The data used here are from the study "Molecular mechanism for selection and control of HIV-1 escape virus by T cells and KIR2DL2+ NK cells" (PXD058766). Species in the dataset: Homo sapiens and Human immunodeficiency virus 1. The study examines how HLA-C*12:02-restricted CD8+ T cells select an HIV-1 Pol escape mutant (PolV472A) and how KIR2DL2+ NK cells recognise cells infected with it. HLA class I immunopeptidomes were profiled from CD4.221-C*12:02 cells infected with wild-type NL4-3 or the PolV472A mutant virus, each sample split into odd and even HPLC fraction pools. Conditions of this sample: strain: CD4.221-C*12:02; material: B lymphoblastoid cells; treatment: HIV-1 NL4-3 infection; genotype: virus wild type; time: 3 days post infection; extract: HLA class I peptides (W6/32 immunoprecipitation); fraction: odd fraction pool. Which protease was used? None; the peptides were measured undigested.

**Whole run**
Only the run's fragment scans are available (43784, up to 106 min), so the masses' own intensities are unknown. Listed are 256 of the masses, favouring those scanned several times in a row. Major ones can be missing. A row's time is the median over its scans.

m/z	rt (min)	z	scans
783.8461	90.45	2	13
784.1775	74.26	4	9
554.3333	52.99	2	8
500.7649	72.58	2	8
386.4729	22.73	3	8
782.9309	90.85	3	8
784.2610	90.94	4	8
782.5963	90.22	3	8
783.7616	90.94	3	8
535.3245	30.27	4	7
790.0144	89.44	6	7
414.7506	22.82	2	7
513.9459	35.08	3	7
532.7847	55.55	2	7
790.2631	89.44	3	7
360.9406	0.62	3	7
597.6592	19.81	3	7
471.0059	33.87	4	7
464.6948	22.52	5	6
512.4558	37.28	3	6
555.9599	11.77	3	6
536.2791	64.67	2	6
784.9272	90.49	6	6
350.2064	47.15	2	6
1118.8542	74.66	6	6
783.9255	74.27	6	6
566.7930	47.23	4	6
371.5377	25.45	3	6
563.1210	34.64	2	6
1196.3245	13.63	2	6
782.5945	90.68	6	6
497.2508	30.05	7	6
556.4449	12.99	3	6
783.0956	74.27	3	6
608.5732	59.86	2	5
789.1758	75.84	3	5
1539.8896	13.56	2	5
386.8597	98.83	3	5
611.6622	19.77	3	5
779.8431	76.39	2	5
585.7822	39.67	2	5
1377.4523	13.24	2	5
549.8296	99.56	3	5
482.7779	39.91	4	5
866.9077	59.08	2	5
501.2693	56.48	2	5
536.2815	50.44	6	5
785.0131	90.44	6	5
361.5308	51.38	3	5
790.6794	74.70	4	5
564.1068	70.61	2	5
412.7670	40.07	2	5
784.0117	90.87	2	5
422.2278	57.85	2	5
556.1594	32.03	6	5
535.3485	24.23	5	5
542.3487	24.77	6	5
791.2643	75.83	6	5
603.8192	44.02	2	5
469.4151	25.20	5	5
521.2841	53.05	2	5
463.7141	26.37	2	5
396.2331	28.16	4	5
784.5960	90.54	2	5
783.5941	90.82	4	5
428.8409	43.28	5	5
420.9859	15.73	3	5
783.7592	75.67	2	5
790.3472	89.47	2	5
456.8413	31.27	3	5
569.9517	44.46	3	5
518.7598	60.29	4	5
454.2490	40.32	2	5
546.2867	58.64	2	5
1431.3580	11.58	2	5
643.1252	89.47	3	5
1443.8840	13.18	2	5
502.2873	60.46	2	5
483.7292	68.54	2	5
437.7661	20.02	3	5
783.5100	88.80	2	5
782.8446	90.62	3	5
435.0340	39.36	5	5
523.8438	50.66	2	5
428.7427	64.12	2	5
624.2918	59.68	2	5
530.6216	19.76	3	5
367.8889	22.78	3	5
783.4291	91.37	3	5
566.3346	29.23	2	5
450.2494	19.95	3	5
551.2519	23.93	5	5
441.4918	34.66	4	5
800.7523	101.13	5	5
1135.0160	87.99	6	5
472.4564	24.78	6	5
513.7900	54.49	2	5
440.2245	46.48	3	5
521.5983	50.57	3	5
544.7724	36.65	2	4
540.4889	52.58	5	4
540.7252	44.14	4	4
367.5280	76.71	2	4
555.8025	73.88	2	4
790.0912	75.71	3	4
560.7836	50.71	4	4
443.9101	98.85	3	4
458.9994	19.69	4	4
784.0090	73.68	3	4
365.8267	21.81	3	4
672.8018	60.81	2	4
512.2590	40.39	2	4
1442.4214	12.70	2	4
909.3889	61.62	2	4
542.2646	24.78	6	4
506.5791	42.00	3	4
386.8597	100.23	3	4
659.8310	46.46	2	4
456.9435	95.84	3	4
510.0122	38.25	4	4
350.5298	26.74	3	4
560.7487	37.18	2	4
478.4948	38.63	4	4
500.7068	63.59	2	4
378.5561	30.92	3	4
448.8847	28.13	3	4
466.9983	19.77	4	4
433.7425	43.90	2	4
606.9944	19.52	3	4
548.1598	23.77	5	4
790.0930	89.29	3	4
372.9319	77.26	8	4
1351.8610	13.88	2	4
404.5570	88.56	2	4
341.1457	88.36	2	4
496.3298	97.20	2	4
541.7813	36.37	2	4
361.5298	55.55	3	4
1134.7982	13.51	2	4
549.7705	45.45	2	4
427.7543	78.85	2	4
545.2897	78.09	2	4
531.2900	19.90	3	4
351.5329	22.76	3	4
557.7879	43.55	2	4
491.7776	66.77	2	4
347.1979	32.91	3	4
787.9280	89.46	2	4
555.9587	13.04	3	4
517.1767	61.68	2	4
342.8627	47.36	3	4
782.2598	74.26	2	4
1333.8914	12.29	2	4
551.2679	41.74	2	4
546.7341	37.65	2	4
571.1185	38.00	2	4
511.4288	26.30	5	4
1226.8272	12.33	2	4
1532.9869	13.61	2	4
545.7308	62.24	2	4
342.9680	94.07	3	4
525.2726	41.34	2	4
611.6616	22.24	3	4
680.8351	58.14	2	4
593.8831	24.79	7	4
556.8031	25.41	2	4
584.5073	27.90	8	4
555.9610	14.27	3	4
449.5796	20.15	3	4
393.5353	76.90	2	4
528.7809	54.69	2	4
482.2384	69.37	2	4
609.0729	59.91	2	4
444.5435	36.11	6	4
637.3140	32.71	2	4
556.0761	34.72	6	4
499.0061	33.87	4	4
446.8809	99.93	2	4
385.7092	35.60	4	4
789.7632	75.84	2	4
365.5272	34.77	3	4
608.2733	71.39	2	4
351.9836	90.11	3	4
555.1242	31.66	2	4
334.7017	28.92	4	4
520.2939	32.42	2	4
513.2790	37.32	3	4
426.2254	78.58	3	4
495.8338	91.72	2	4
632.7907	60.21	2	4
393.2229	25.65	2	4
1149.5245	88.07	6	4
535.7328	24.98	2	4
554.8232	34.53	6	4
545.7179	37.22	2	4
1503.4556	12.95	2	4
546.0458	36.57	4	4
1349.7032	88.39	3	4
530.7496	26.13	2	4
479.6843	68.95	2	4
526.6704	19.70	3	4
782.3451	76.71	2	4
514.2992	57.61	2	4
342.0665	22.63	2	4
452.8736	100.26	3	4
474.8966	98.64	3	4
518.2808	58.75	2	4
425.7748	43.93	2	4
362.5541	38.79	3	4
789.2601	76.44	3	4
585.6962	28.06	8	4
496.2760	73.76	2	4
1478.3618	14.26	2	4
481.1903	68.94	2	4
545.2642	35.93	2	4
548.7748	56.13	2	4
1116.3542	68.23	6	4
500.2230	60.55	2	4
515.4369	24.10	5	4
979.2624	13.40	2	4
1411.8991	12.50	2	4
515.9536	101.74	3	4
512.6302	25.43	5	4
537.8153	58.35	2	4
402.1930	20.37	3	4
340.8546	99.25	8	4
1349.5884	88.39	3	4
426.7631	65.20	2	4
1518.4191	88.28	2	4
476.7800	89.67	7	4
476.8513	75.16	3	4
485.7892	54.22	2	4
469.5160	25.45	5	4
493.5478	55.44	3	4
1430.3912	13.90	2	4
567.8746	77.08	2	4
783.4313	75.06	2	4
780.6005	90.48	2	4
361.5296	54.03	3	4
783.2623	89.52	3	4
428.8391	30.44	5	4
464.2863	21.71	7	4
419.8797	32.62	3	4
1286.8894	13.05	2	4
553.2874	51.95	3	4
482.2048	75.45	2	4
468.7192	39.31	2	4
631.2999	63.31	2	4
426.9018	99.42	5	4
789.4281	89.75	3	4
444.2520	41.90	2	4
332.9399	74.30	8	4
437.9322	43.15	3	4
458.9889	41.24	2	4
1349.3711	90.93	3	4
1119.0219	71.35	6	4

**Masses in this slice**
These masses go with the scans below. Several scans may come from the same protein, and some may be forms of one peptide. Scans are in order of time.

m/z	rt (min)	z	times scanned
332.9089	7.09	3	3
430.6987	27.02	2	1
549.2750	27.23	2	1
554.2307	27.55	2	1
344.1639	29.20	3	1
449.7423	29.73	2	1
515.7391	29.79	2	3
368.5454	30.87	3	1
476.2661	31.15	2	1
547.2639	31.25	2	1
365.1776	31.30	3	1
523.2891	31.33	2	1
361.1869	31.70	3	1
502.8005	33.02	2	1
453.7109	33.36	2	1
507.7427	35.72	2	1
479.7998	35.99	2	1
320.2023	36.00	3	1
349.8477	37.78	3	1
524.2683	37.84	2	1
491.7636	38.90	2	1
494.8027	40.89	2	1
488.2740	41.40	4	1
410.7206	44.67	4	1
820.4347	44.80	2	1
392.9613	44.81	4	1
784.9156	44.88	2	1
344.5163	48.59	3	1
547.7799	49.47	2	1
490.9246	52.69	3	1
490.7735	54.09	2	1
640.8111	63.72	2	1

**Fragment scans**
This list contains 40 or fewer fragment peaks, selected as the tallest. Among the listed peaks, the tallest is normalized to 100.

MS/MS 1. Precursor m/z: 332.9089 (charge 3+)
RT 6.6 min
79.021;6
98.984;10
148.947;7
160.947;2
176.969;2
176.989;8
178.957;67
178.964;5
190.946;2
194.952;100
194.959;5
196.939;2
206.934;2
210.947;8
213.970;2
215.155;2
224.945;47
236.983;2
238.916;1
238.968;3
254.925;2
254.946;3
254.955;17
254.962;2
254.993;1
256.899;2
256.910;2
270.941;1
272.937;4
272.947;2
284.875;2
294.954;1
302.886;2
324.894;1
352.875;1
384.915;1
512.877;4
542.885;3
Labelled peaks: -
Top candidate: not identified

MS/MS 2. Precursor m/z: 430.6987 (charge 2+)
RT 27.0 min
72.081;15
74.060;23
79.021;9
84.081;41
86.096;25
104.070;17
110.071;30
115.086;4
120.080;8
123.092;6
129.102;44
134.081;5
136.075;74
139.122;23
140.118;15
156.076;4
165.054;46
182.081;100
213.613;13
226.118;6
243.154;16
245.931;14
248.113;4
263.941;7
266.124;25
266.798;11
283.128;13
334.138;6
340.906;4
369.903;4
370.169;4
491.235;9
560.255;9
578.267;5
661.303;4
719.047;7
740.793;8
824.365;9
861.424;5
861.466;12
Labelled peaks:
182.081: y1
283.128: y2
266.124: b3
491.235: b6
578.267: b7
248.113: b3-18
560.255: b7-18
661.303: b8-18
226.118: internal-PAG
74.060: imm T
110.071: imm H
136.075: imm Y
Top candidate: AGHPAGSTY
Conf.: 0.85
Source protein: Autism susceptibility gene 2 protein (AUTS2, Q8WXX7)

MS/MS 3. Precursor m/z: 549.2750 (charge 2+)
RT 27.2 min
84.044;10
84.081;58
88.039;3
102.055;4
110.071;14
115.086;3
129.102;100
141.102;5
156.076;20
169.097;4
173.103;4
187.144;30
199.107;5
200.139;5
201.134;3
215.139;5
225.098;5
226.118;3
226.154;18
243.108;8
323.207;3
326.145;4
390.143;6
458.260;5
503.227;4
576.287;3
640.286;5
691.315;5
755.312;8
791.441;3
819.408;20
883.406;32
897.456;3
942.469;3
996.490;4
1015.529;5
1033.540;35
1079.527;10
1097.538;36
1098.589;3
Labelled peaks:
156.076: y1
243.108: y2
390.143: y3
503.227: y4
640.286: y5
755.312: y6
883.406: y7
996.490: y8
215.139: b2
458.260: b4
942.469: b8
225.098: y2-18
326.145: y3-64
576.287: y5-64
691.315: y6-64
819.408: y7-64
791.441: b7-64
187.144: a2
1097.538: p
84.081: imm K-17
88.039: imm D
110.071: imm H
Top candidate: TLKDHIM(ox)SH
Conf.: 0.99
Source protein: tRNA:m(4)X modification enzyme TRM13 homolog (TRMT13, Q9NUP7)

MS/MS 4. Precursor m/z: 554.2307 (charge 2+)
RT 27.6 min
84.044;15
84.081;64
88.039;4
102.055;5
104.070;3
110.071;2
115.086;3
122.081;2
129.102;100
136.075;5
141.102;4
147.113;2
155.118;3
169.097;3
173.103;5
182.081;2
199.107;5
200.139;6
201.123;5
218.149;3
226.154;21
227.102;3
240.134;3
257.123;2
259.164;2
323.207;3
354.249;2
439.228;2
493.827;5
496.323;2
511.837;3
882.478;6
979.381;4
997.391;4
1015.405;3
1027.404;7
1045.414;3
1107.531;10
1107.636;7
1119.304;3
Labelled peaks: -
Top candidate: no peptide assigned

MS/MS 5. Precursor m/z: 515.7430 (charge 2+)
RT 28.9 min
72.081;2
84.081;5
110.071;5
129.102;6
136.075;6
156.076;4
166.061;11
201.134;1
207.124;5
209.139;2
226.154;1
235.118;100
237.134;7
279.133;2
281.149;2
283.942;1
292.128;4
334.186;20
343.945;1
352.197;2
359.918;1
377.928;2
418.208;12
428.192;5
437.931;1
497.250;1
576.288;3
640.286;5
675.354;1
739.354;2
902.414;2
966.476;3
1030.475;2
Labelled peaks:
156.076: y1
640.286: y5
739.354: y6
902.414: y7
292.128: b3
576.288: y5-64
675.354: y6-64
1030.475: p
72.081: imm V
110.071: imm H
136.075: imm Y
Top candidate: GAYVHM(ox)VTH
Conf.: 0.90
Source protein: Bax inhibitor 1 (TMBIM6, P55061)

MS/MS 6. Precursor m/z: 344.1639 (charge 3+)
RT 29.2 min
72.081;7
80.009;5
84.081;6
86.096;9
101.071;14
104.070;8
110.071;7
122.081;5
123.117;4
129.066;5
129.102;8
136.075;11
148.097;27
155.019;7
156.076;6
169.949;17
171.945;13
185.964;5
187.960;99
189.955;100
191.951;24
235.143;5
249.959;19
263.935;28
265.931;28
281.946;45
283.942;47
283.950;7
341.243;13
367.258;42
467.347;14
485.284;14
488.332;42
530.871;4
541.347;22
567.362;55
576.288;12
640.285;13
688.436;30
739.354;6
The same neutral mass as scan 5, in a different charge state and at about the same time. Recurring here: that scan's y1, y5 and y6.
Labelled peaks:
156.076: y1
640.285: y5
739.354: y6
129.066: b2
576.288: y5-64
101.071: a2
72.081: imm V
110.071: imm H
136.075: imm Y
Top candidate: GAYVHM(ox)VTH
Conf.: 0.90
Source protein: Bax inhibitor 1 (TMBIM6, P55061)

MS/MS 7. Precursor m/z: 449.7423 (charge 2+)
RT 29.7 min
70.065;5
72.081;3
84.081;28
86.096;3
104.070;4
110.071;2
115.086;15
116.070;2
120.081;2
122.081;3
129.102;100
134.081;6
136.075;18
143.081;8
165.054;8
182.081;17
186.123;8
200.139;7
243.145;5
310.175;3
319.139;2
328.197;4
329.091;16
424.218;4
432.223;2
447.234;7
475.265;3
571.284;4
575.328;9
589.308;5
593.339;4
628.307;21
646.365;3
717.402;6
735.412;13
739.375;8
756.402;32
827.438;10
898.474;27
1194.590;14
Labelled peaks:
182.081: y1
310.175: y2
424.218: y4
571.284: y5
628.307: y6
756.402: y7
827.438: y8
143.081: b2
328.197: b4
475.265: b5
589.308: b7
717.402: b8
739.375: y7-17
115.086: a2
898.474: p
243.145: internal-GGK
319.139: internal-GFGG
84.081: imm K-17
120.081: imm F
136.075: imm Y
Top candidate: AAKGFGGKY
Conf.: 0.99
Source protein: Hematopoietic lineage cell-specific protein (HCLS1, P14317)

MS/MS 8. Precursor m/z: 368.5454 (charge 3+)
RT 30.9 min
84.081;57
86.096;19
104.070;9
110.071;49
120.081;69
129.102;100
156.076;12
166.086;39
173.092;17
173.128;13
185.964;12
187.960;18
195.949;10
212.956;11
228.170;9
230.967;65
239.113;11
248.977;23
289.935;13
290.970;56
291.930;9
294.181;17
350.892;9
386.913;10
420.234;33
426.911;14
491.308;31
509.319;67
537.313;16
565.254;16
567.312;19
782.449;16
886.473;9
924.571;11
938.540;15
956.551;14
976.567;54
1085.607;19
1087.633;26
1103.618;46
Labelled peaks:
166.086: y1
294.181: y2
567.312: y5
239.113: b2
537.313: b5
938.540: b9
420.234: b4-18
509.319: a5
1103.618: p
84.081: imm K-17
110.071: imm H
120.081: imm F
Top candidate: HTKAVSSVKF
Conf.: 0.90
Source protein: WD repeat-containing protein 5 (WDR5, P61964)

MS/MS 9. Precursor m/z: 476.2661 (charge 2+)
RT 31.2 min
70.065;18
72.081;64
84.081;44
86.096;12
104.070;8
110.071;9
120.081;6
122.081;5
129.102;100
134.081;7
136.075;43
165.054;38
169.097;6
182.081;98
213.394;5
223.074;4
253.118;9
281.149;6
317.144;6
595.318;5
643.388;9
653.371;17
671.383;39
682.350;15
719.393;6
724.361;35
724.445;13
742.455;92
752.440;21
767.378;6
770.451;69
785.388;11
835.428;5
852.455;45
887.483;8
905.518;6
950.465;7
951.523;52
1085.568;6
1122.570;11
Labelled peaks:
182.081: y1
281.149: y2
595.318: y5
724.361: y6
852.455: y7
671.383: b6
770.451: b7
835.428: y7-17
653.371: b6-18
752.440: b7-18
643.388: a6
742.455: a7
951.523: p
72.081: imm V
84.081: imm K-17
136.075: imm Y
Top candidate: VKERGTVY
Conf.: 0.95
Source protein: Peptidyl-prolyl cis-trans isomerase FKBP4 (FKBP4, Q02790)

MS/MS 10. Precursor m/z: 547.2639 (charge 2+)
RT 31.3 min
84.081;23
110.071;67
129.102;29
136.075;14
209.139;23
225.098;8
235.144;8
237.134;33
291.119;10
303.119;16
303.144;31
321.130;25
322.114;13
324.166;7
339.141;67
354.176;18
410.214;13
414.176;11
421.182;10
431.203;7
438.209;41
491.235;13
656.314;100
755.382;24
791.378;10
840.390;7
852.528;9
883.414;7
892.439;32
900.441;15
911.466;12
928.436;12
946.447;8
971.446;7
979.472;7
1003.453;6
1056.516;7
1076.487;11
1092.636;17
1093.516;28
Labelled peaks:
303.144: y2
431.203: y3
656.314: y5
755.382: y6
892.439: y7
979.472: y8
339.141: b3
438.209: b4
791.378: b7
928.436: b8
414.176: y3-17
321.130: b3-18
322.114: b3-17
421.182: b4-17
410.214: a4
900.441: a8
1093.516: p
209.139: internal-HV-28
225.098: internal-SH
237.134: internal-HV
324.166: internal-SHV
354.176: internal-PQQ
491.235: internal-PQQH
110.071: imm H
Top candidate: NSHVPQQHF
Conf.: 0.99
Source protein: Zinc finger protein 574 (ZNF574, Q6ZN55)

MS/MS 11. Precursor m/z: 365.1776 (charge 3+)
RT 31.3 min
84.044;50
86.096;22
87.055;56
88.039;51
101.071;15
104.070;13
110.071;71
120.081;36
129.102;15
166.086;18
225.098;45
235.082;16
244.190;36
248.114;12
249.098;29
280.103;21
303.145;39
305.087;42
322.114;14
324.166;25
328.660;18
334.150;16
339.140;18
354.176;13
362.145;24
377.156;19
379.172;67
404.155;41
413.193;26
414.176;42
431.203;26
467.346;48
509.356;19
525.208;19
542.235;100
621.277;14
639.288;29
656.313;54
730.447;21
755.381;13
The same neutral mass as scan 10, at another charge and at about the same time. Shared peaks include scan 10's b3, y2, y3, y5 and y6.
Labelled peaks:
166.086: y1
303.145: y2
431.203: y3
656.313: y5
328.660: y5^2+
755.381: y6
339.140: b3
413.193: y3-18
414.176: y3-17
542.235: y4-17
639.288: y5-17
322.114: b3-17
87.055: a1
225.098: internal-SH
324.166: internal-SHV
354.176: internal-PQQ
84.044: imm Q-17
101.071: imm Q
110.071: imm H
120.081: imm F
Top candidate: NSHVPQQHF
Conf.: 0.99
Source protein: Zinc finger protein 574 (ZNF574, Q6ZN55)

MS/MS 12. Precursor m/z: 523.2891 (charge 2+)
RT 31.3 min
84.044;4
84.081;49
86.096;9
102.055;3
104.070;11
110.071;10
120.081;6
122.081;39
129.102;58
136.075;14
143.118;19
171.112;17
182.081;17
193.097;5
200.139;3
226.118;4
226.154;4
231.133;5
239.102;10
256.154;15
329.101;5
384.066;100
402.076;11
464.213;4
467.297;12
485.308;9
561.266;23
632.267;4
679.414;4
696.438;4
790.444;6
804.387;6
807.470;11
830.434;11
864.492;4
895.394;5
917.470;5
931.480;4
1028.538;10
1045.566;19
Labelled peaks:
182.081: y1
239.102: y2
464.213: y4
561.266: y5
804.387: y7
917.470: y8
485.308: b4
679.414: b6
807.470: b7
864.492: b8
467.297: b4-18
790.444: b7-17
1045.566: p
84.044: imm Q-17
84.081: imm K-17
86.096: imm L/I
136.075: imm Y
Top candidate: KLKDPPQGY
Conf.: 0.99
Source protein: G patch domain-containing protein 8 (GPATCH8, Q9UKJ3)

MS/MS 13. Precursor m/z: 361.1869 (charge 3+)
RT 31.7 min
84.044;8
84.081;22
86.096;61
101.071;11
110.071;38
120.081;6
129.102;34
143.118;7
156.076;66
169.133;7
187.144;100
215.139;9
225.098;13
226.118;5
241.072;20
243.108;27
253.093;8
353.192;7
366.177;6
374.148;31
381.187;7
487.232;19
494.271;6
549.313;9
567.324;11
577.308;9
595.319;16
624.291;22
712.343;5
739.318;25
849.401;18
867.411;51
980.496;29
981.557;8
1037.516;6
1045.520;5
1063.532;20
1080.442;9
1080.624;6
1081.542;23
Against scan 3, the neutral mass is about 16.00 Da lighter. Shared peaks include scan 3's b2, y1 and y2. Moved by the same mass: scan 3's y3 to 374.148, y4 to 487.232, y5 to 624.291, y6 to 739.318, y7 to 867.411.
Labelled peaks:
156.076: y1
243.108: y2
374.148: y3
487.232: y4
624.291: y5
739.318: y6
867.411: y7
980.496: y8
215.139: b2
595.319: b5
225.098: y2-18
849.401: y7-18
577.308: b5-18
187.144: a2
567.324: a5
1081.542: p
253.093: internal-DH
366.177: internal-DHI
381.187: internal-KDH
494.271: internal-LKDH
84.081: imm K-17
86.096: imm L/I
110.071: imm H
Top candidate: TLKDHIMSH
Conf.: 0.99
Source protein: tRNA:m(4)X modification enzyme TRM13 homolog (TRMT13, Q9NUP7)

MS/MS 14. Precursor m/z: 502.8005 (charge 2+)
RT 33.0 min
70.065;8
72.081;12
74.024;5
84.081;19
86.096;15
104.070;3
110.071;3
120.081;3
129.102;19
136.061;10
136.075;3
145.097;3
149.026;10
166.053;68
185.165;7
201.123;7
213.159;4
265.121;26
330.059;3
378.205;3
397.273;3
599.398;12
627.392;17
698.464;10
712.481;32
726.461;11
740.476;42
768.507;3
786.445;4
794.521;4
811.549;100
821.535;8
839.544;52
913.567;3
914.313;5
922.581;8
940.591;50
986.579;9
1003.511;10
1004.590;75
Labelled peaks:
166.053: y1
265.121: y2
378.205: y3
627.392: b6
740.476: b7
839.544: b8
201.123: y2-64
768.507: y7-64
821.535: b8-18
145.097: a2
599.398: a6
712.481: a7
811.549: a8
1004.590: p
72.081: imm V
84.081: imm K-17
86.096: imm L/I
Top candidate: ATRKGILVM(ox)
Conf.: 0.85
Competing matches: RFPIILVM(ox) - 0.05
Source protein: D-3-phosphoglycerate dehydrogenase (PHGDH, O43175)

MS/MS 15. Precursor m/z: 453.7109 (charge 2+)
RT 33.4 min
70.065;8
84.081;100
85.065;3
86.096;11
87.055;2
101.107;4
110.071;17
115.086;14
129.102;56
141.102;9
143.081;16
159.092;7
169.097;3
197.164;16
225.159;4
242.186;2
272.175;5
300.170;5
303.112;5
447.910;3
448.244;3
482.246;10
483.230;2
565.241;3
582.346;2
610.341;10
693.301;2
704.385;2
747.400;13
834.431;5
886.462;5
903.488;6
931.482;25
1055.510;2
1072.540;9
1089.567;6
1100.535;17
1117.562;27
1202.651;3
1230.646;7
Labelled peaks:
303.112: y2
565.241: y4
693.301: y6
143.081: b2
115.086: a2
110.071: imm H
Top candidate: AAAGAYVHM(ox)
Conf.: 0.90
Source protein: Bax inhibitor 1 (TMBIM6, P55061)

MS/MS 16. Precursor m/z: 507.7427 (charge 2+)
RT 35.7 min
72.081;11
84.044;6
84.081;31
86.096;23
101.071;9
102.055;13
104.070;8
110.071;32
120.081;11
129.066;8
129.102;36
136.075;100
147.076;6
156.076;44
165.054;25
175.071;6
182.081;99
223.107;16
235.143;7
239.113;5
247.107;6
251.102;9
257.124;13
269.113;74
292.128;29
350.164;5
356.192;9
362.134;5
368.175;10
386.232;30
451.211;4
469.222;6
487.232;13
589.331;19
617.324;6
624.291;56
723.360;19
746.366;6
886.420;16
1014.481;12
Against scan 6, the neutral mass is about 16.00 Da lighter. The peaks in common include that scan's b2 and y1. Shifted by that mass: that scan's y5 to 624.291, y6 to 723.360.
Labelled peaks:
156.076: y1
257.124: y2
356.192: y3
487.232: y4
624.291: y5
723.360: y6
886.420: y7
129.066: b2
292.128: b3
239.113: y2-18
469.222: y4-18
101.071: a2
1014.481: p
368.175: internal-VHM
72.081: imm V
110.071: imm H
136.075: imm Y
Top candidate: GAYVHMVTH
Conf.: 0.99
Source protein: Bax inhibitor 1 (TMBIM6, P55061)

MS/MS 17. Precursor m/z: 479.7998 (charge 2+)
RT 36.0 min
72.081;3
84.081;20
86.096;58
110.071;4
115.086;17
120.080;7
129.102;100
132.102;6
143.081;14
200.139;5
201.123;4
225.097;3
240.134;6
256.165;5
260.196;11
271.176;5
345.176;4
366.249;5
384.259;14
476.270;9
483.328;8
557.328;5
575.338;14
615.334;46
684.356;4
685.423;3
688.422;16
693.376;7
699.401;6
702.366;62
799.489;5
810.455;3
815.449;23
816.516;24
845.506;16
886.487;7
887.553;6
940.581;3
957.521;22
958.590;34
Labelled peaks:
132.102: y1
260.196: y2
476.270: y4
575.338: y5
688.422: y6
816.516: y7
887.553: y8
143.081: b2
271.176: b3
384.259: b4
483.328: b5
699.401: b7
557.328: y5-18
799.489: y7-17
366.249: b4-18
115.086: a2
958.590: p
345.176: internal-SEK
72.081: imm V
84.081: imm K-17
86.096: imm L/I
Top candidate: AAKLVSEKL
Conf.: 0.99
Source protein: Myc proto-oncogene protein (MYC, P01106)
Likely also present: AAISHGRVF/2 at m/z 479.27, with b3 256.165, y5 615.334, b7 693.376, y6 702.366, y7 815.449, y8 886.487

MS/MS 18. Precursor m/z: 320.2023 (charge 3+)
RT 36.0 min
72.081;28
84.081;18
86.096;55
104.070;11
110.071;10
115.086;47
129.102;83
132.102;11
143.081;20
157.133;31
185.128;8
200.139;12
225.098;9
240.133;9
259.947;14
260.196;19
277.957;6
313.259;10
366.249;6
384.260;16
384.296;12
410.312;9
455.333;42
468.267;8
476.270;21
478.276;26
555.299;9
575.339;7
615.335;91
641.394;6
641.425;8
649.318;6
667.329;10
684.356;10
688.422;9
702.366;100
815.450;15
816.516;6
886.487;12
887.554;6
Same neutral mass as scan 17, in a different charge state and at about the same time. Recurring here: that scan's b4, y1, y2, y4, y5, y6, y7 and y8.
Labelled peaks:
132.102: y1
260.196: y2
476.270: y4
575.339: y5
688.422: y6
816.516: y7
887.554: y8
143.081: b2
384.260: b4
366.249: b4-18
115.086: a2
72.081: imm V
84.081: imm K-17
86.096: imm L/I
Top candidate: AAKLVSEKL
Conf.: 0.99
Source protein: Myc proto-oncogene protein (MYC, P01106)

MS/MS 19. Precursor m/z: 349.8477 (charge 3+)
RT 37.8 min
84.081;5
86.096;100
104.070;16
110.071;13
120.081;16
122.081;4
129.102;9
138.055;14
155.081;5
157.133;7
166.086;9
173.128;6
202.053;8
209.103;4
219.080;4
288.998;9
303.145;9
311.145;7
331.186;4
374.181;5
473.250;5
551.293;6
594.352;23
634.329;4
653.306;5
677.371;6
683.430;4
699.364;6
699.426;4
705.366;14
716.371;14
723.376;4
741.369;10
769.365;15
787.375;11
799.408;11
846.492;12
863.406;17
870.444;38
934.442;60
Labelled peaks:
166.086: y1
303.145: y2
374.181: y3
473.250: y4
716.371: y6
863.406: y7
934.442: y8
799.408: y7-64
870.444: y8-64
157.133: a2
209.103: internal-AH
219.080: internal-AM(ox)
84.081: imm K-17
86.096: imm L/I
110.071: imm H
120.081: imm F
Top candidate: LAM(ox)DKVAHF
Conf.: 0.99
Source protein: Tectonic-like complex member MKS1 (MKS1, Q9NXB0)

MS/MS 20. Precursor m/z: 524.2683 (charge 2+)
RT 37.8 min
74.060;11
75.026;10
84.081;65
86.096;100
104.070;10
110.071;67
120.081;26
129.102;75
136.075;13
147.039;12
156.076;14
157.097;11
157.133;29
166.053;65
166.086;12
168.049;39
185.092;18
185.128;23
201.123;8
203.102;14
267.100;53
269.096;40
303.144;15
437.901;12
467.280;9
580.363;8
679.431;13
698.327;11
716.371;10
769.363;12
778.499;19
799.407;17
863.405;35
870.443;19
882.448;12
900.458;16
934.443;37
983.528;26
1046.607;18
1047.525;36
The same neutral mass as scan 19, in a different charge state and at about the same time. The peaks in common include that scan's y1, y2, y6, y7 and y8.
Labelled peaks:
166.086: y1
303.144: y2
716.371: y6
863.405: y7
934.443: y8
185.128: b2
882.448: b8
799.407: y7-64
870.443: y8-64
157.133: a2
1047.525: p
84.081: imm K-17
86.096: imm L/I
110.071: imm H
120.081: imm F
Top candidate: LAM(ox)DKVAHF
Conf.: 0.99
Source protein: Tectonic-like complex member MKS1 (MKS1, Q9NXB0)

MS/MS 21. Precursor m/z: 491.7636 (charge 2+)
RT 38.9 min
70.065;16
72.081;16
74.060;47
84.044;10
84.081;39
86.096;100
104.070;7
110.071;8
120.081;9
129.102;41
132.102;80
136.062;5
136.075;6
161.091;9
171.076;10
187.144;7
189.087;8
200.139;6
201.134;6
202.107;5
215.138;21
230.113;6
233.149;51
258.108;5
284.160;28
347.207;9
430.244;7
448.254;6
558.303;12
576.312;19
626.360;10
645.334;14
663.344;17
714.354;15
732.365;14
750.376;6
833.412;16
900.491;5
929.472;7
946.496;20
Labelled peaks:
132.102: y1
233.149: y2
200.139: b2
347.207: b3
448.254: b4
576.312: b5
663.344: b6
750.376: b7
215.138: y2-18
430.244: b4-18
558.303: b5-18
645.334: b6-18
732.365: b7-18
833.412: b8-18
161.091: internal-ST-28
171.076: internal-ST-18
189.087: internal-ST
230.113: internal-TQ
74.060: imm T
84.044: imm Q-17
84.081: imm K-17
86.096: imm L/I
120.081: imm F
Top candidate: KAFTQSSTL
Conf.: 0.99
Source protein: Zinc finger protein 574 (ZNF574, Q6ZN55) (or a close relative)

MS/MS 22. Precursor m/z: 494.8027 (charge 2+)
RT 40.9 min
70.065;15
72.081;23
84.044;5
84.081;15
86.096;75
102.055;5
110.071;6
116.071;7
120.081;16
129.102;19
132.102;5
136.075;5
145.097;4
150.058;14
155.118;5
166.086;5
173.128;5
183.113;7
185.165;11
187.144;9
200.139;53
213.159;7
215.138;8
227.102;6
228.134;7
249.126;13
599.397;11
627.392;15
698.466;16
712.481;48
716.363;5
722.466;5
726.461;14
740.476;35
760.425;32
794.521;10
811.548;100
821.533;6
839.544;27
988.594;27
Compared with scan 14, this peptide measures about 16.00 Da lighter. Recurring here: scan 14's b6, b7 and b8. Shifted by that mass: scan 14's y1 to 150.058, y2 to 249.126.
Labelled peaks:
150.058: y1
249.126: y2
627.392: b6
740.476: b7
839.544: b8
722.466: b7-18
821.533: b8-18
145.097: a2
599.397: a6
712.481: a7
811.548: a8
988.594: p
72.081: imm V
84.081: imm K-17
86.096: imm L/I
Top candidate: ATRKGILVM
Conf.: 0.90
Source protein: D-3-phosphoglycerate dehydrogenase (PHGDH, O43175)

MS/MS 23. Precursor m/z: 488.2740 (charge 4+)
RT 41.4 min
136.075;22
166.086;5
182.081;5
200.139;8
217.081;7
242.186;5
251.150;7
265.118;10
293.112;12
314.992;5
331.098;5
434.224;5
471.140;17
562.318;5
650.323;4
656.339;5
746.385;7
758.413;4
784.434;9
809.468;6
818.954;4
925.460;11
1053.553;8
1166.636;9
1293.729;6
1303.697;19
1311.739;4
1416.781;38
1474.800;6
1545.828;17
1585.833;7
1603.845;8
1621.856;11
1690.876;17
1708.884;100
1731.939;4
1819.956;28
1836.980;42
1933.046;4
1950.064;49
Labelled peaks:
434.224: y4
562.318: y5
925.460: y8
1053.553: y9
1166.636: y10
1303.697: y11
1416.781: y12
1545.828: y13
1708.884: y14
1836.980: y15
242.186: b2
784.434: b6
217.081: y2-18
1690.876: y14-18
1819.956: y15-17
1950.064: p
200.139: internal-KA
251.150: internal-LH
265.118: internal-YE-28
293.112: internal-YE
136.075: imm Y
Top candidate: LKYELHLKSFEKAKES
Conf.: 0.99
Source protein: Peptidyl-prolyl cis-trans isomerase FKBP4 (FKBP4, Q02790)

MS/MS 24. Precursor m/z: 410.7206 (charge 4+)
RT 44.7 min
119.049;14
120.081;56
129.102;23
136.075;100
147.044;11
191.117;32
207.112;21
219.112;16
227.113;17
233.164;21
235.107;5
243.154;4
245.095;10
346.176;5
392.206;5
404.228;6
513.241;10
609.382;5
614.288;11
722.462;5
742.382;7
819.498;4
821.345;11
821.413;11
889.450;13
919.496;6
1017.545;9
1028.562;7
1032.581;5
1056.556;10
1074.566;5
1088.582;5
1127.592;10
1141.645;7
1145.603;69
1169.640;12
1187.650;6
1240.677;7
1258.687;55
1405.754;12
Labelled peaks:
227.113: y2
513.241: y5
614.288: y6
742.382: y7
889.450: y8
1017.545: y9
1088.582: y10
1145.603: y11
1258.687: y12
1405.754: y13
235.107: b2
1127.592: y11-18
1240.677: y12-18
207.112: a2
191.117: internal-AF-28
219.112: internal-AF
404.228: internal-GAKF
120.081: imm F
136.075: imm Y
Top candidate: YAFLGAKFKTSAQHA
Conf.: 0.99
Source protein: C-X-C chemokine receptor type 4 (CXCR4, P61073)

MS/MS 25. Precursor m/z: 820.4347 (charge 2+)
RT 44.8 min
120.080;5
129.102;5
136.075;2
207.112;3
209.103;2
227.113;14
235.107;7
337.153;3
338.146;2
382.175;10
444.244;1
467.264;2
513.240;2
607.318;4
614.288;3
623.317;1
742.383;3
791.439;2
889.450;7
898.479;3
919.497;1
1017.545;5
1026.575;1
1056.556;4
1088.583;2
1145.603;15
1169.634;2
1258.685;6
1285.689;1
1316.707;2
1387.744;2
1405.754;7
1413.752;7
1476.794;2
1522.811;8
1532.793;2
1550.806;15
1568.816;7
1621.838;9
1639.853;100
The same neutral mass as scan 24, in a different charge state and at about the same time. Shared peaks include that scan's y6, y7, y8, y9, y10, y11, y12 and y13.
Labelled peaks:
227.113: y2
513.240: y5
614.288: y6
742.383: y7
889.450: y8
1017.545: y9
1088.583: y10
1145.603: y11
1258.685: y12
1405.754: y13
1476.794: y14
235.107: b2
382.175: b3
623.317: b6
898.479: b8
1026.575: b9
1285.689: b12
1413.752: b13
1550.806: b14
209.103: y2-18
338.146: y3-17
1387.744: y13-18
1532.793: b14-18
207.112: a2
1522.811: a14
1639.853: p
120.080: imm F
136.075: imm Y
Top candidate: YAFLGAKFKTSAQHA
Conf.: 0.99
Source protein: C-X-C chemokine receptor type 4 (CXCR4, P61073)

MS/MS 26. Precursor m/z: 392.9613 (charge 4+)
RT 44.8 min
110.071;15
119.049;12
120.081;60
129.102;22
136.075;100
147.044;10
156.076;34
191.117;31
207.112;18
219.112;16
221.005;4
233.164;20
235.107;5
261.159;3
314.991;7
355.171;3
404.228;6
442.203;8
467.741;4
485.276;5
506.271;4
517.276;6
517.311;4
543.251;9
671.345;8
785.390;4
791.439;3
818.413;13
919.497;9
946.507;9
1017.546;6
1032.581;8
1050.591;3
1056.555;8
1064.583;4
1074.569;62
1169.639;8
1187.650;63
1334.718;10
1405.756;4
Against scan 24, this peptide measures about 71.04 Da lighter. Recurring here: scan 24's b2. Shifted by that mass: scan 24's y2 to 156.076 (y1 here), y5 to 442.203 (y4 here), y6 to 543.251 (y5 here), y7 to 671.345 (y6 here), y8 to 818.413 (y7 here).
Labelled peaks:
156.076: y1
355.171: y3
442.203: y4
543.251: y5
671.345: y6
818.413: y7
946.507: y8
1017.546: y9
1074.569: y10
1187.650: y11
1334.718: y12
1405.756: y13
235.107: b2
1056.555: y10-18
1169.639: y11-18
207.112: a2
191.117: internal-AF-28
219.112: internal-AF
233.164: internal-FL-28
261.159: internal-FL
404.228: internal-GAKF
110.071: imm H
120.081: imm F
136.075: imm Y
Top candidate: YAFLGAKFKTSAQH
Conf.: 0.99
Source protein: C-X-C chemokine receptor type 4 (CXCR4, P61073)

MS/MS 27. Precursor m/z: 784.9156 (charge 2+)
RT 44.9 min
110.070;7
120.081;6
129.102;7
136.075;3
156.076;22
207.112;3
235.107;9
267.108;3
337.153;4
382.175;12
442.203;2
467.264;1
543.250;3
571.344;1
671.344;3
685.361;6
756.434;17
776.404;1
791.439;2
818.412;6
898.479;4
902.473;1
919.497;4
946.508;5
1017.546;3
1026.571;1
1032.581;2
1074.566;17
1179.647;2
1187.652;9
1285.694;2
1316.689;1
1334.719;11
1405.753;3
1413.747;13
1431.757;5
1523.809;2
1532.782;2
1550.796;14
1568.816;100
The same neutral mass as scan 26, at another charge and at about the same time. Recurring here: scan 26's y6, y7, y8, y9, y10, y11, y12 and y13.
Labelled peaks:
156.076: y1
442.203: y4
543.250: y5
671.344: y6
818.412: y7
946.508: y8
1017.546: y9
1074.566: y10
1187.652: y11
1334.719: y12
1405.753: y13
235.107: b2
382.175: b3
898.479: b8
1026.571: b9
1285.694: b12
1413.747: b13
267.108: y2-17
207.112: a2
776.404: p-17^2+
1568.816: p
110.070: imm H
120.081: imm F
136.075: imm Y
Top candidate: YAFLGAKFKTSAQH
Conf.: 0.99
Source protein: C-X-C chemokine receptor type 4 (CXCR4, P61073)

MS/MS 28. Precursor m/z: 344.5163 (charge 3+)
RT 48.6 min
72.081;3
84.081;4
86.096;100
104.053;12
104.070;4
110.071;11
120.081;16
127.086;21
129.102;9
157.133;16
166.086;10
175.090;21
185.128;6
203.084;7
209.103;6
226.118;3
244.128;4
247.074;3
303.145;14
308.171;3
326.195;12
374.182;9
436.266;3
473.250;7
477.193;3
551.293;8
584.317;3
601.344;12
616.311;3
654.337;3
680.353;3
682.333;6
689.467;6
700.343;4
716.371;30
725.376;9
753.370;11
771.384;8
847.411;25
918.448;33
Against scan 19, the neutral mass is about 15.99 Da lighter. Recurring here: scan 19's y1, y2, y3, y4 and y6. Moved by the same mass: that scan's y7 to 847.411, y8 to 918.448.
Labelled peaks:
166.086: y1
303.145: y2
374.182: y3
473.250: y4
601.344: y5
716.371: y6
847.411: y7
918.448: y8
185.128: b2
584.317: y5-17
157.133: a2
175.090: internal-AM-28
203.084: internal-AM
209.103: internal-AH
244.128: internal-DK
247.074: internal-MD
308.171: internal-VAH
436.266: internal-KVAH
72.081: imm V
84.081: imm K-17
86.096: imm L/I
104.053: imm M
110.071: imm H
120.081: imm F
Top candidate: LAMDKVAHF
Conf.: 0.99
Source protein: Tectonic-like complex member MKS1 (MKS1, Q9NXB0)

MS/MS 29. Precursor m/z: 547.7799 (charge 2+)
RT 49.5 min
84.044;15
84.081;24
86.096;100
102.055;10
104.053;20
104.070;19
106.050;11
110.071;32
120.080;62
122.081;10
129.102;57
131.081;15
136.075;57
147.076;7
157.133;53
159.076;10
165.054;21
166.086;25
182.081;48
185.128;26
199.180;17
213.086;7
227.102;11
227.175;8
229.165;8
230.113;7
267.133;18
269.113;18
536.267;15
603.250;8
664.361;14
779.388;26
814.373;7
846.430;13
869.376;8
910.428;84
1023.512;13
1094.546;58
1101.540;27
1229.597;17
Labelled peaks:
536.267: y4
664.361: y5
779.388: y6
910.428: y7
1023.512: y8
185.128: b2
846.430: b7
157.133: a2
1094.546: p
84.081: imm K-17
86.096: imm L/I
104.053: imm M
Top candidate: AIMDKMRVM
Conf.: 0.99
Source protein: Heterogeneous nuclear ribonucleoprotein U-like protein 1 (HNRNPUL1, Q9BUJ2)

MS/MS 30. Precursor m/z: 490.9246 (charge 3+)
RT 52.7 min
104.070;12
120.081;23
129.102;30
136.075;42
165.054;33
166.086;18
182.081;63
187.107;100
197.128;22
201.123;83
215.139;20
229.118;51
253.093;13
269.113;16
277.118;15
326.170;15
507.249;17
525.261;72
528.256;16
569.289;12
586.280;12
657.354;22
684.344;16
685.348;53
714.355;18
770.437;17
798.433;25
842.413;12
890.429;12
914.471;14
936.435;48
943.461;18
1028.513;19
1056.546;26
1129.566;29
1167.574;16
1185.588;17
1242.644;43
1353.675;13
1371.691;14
Labelled peaks:
187.107: y2
714.355: y6
914.471: y8
1028.513: y9
1129.566: y10
1242.644: y11
1371.691: y12
229.118: b2
1353.675: y12-18
201.123: a2
528.256: internal-FKHD
120.081: imm F
Top candidate: VELTNSLFKHDPA
Conf.: 0.99
Source protein: Junction plakoglobin (JUP, P14923)

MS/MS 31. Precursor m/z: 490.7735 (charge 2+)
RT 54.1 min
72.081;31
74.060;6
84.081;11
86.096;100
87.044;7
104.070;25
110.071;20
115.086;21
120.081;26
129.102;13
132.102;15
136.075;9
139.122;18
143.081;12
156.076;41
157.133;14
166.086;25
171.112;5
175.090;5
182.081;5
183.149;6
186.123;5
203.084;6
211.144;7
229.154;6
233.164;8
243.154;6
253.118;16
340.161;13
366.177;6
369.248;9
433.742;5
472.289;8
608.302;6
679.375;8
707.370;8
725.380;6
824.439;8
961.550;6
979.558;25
Labelled peaks:
156.076: y1
725.380: y6
143.081: b2
366.177: y3-18
707.370: y6-18
115.086: a2
72.081: imm V
86.096: imm L/I
110.071: imm H
Top candidate: AALEVIEVH
Conf.: 0.50
Competing matches: AAIEVHEVL - 0.10

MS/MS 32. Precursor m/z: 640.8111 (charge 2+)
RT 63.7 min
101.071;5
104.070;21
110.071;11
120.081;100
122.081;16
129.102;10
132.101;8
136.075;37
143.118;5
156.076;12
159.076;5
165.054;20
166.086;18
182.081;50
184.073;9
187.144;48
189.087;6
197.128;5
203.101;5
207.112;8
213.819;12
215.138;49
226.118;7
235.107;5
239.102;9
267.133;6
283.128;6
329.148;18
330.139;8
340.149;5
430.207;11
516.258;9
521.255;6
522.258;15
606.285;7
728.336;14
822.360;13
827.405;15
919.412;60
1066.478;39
Labelled peaks:
156.076: y1
330.139: y3
606.285: y5
822.360: y7
919.412: y8
1066.478: y9
215.138: b2
197.128: b2-18
187.144: a2
110.071: imm H
120.081: imm F
136.075: imm Y
Top candidate: TIFPSEYLSSH
Conf.: 0.99
Source protein: Nck-associated protein 1-like (NCKAP1L, P55160)

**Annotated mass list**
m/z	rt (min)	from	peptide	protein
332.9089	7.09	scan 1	not assigned	-
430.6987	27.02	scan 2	AGHPAGSTY	AUTS2
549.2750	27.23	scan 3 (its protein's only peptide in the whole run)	TLKDHIM(ox)SH	TRMT13 (rests on one peptide)
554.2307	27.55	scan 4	not assigned	-
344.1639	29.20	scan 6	GAYVHM(ox)VTH	TMBIM6
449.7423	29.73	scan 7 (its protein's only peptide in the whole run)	AAKGFGGKY	HCLS1 (rests on one peptide)
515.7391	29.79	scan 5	GAYVHM(ox)VTH	TMBIM6
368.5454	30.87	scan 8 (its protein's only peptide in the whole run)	HTKAVSSVKF	WDR5 (rests on one peptide)
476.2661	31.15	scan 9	VKERGTVY	FKBP4
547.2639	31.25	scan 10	NSHVPQQHF	ZNF574
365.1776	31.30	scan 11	NSHVPQQHF	ZNF574
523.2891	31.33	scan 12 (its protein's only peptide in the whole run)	KLKDPPQGY	GPATCH8 (rests on one peptide)
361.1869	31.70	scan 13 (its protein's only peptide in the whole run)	TLKDHIMSH	TRMT13 (rests on one peptide)
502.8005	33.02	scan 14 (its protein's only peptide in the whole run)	ATRKGILVM(ox)	PHGDH (rests on one peptide)
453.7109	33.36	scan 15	AAAGAYVHM(ox)	TMBIM6
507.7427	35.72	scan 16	GAYVHMVTH	TMBIM6
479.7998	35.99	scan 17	AAKLVSEKL	MYC
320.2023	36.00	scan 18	AAKLVSEKL	MYC
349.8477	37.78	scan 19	LAM(ox)DKVAHF	MKS1
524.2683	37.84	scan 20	LAM(ox)DKVAHF	MKS1
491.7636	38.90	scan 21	KAFTQSSTL	ZNF574 (or a close relative)
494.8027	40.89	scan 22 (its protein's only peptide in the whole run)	ATRKGILVM	PHGDH (rests on one peptide)
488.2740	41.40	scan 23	LKYELHLKSFEKAKES	FKBP4
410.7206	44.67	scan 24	YAFLGAKFKTSAQHA	CXCR4
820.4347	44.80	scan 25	YAFLGAKFKTSAQHA	CXCR4
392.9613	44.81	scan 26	YAFLGAKFKTSAQH	CXCR4
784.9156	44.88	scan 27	YAFLGAKFKTSAQH	CXCR4
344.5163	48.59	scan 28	LAMDKVAHF	MKS1
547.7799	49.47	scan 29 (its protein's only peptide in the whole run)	AIMDKMRVM	HNRNPUL1 (rests on one peptide)
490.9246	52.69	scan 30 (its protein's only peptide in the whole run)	VELTNSLFKHDPA	JUP (rests on one peptide)
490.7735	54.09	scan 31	AALEVIEVH (uncertain)	-
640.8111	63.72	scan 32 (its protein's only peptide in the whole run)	TIFPSEYLSSH	NCKAP1L (rests on one peptide)

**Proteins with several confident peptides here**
- Scans 5, 6, 15 and 16: 2 peptides of Bax inhibitor 1 (TMBIM6, P55061). These scans cover residues 41-52 of its 237 residues.
- Scans 9 and 23: 2 peptides of Peptidyl-prolyl cis-trans isomerase FKBP4 (FKBP4, Q02790). These scans cover residues 243-258 and 273-280 of its 459 residues.
- Scans 10, 11 and 21: 2 peptides of Zinc finger protein 574 (ZNF574, Q6ZN55). These scans cover residues 36-44 and 558-566 of its 896 residues. 1 of the peptides could also come from a close relative.
- Scans 24, 25, 26 and 27: 2 peptides of C-X-C chemokine receptor type 4 (CXCR4, P61073). These scans cover residues 302-316 of its 352 residues.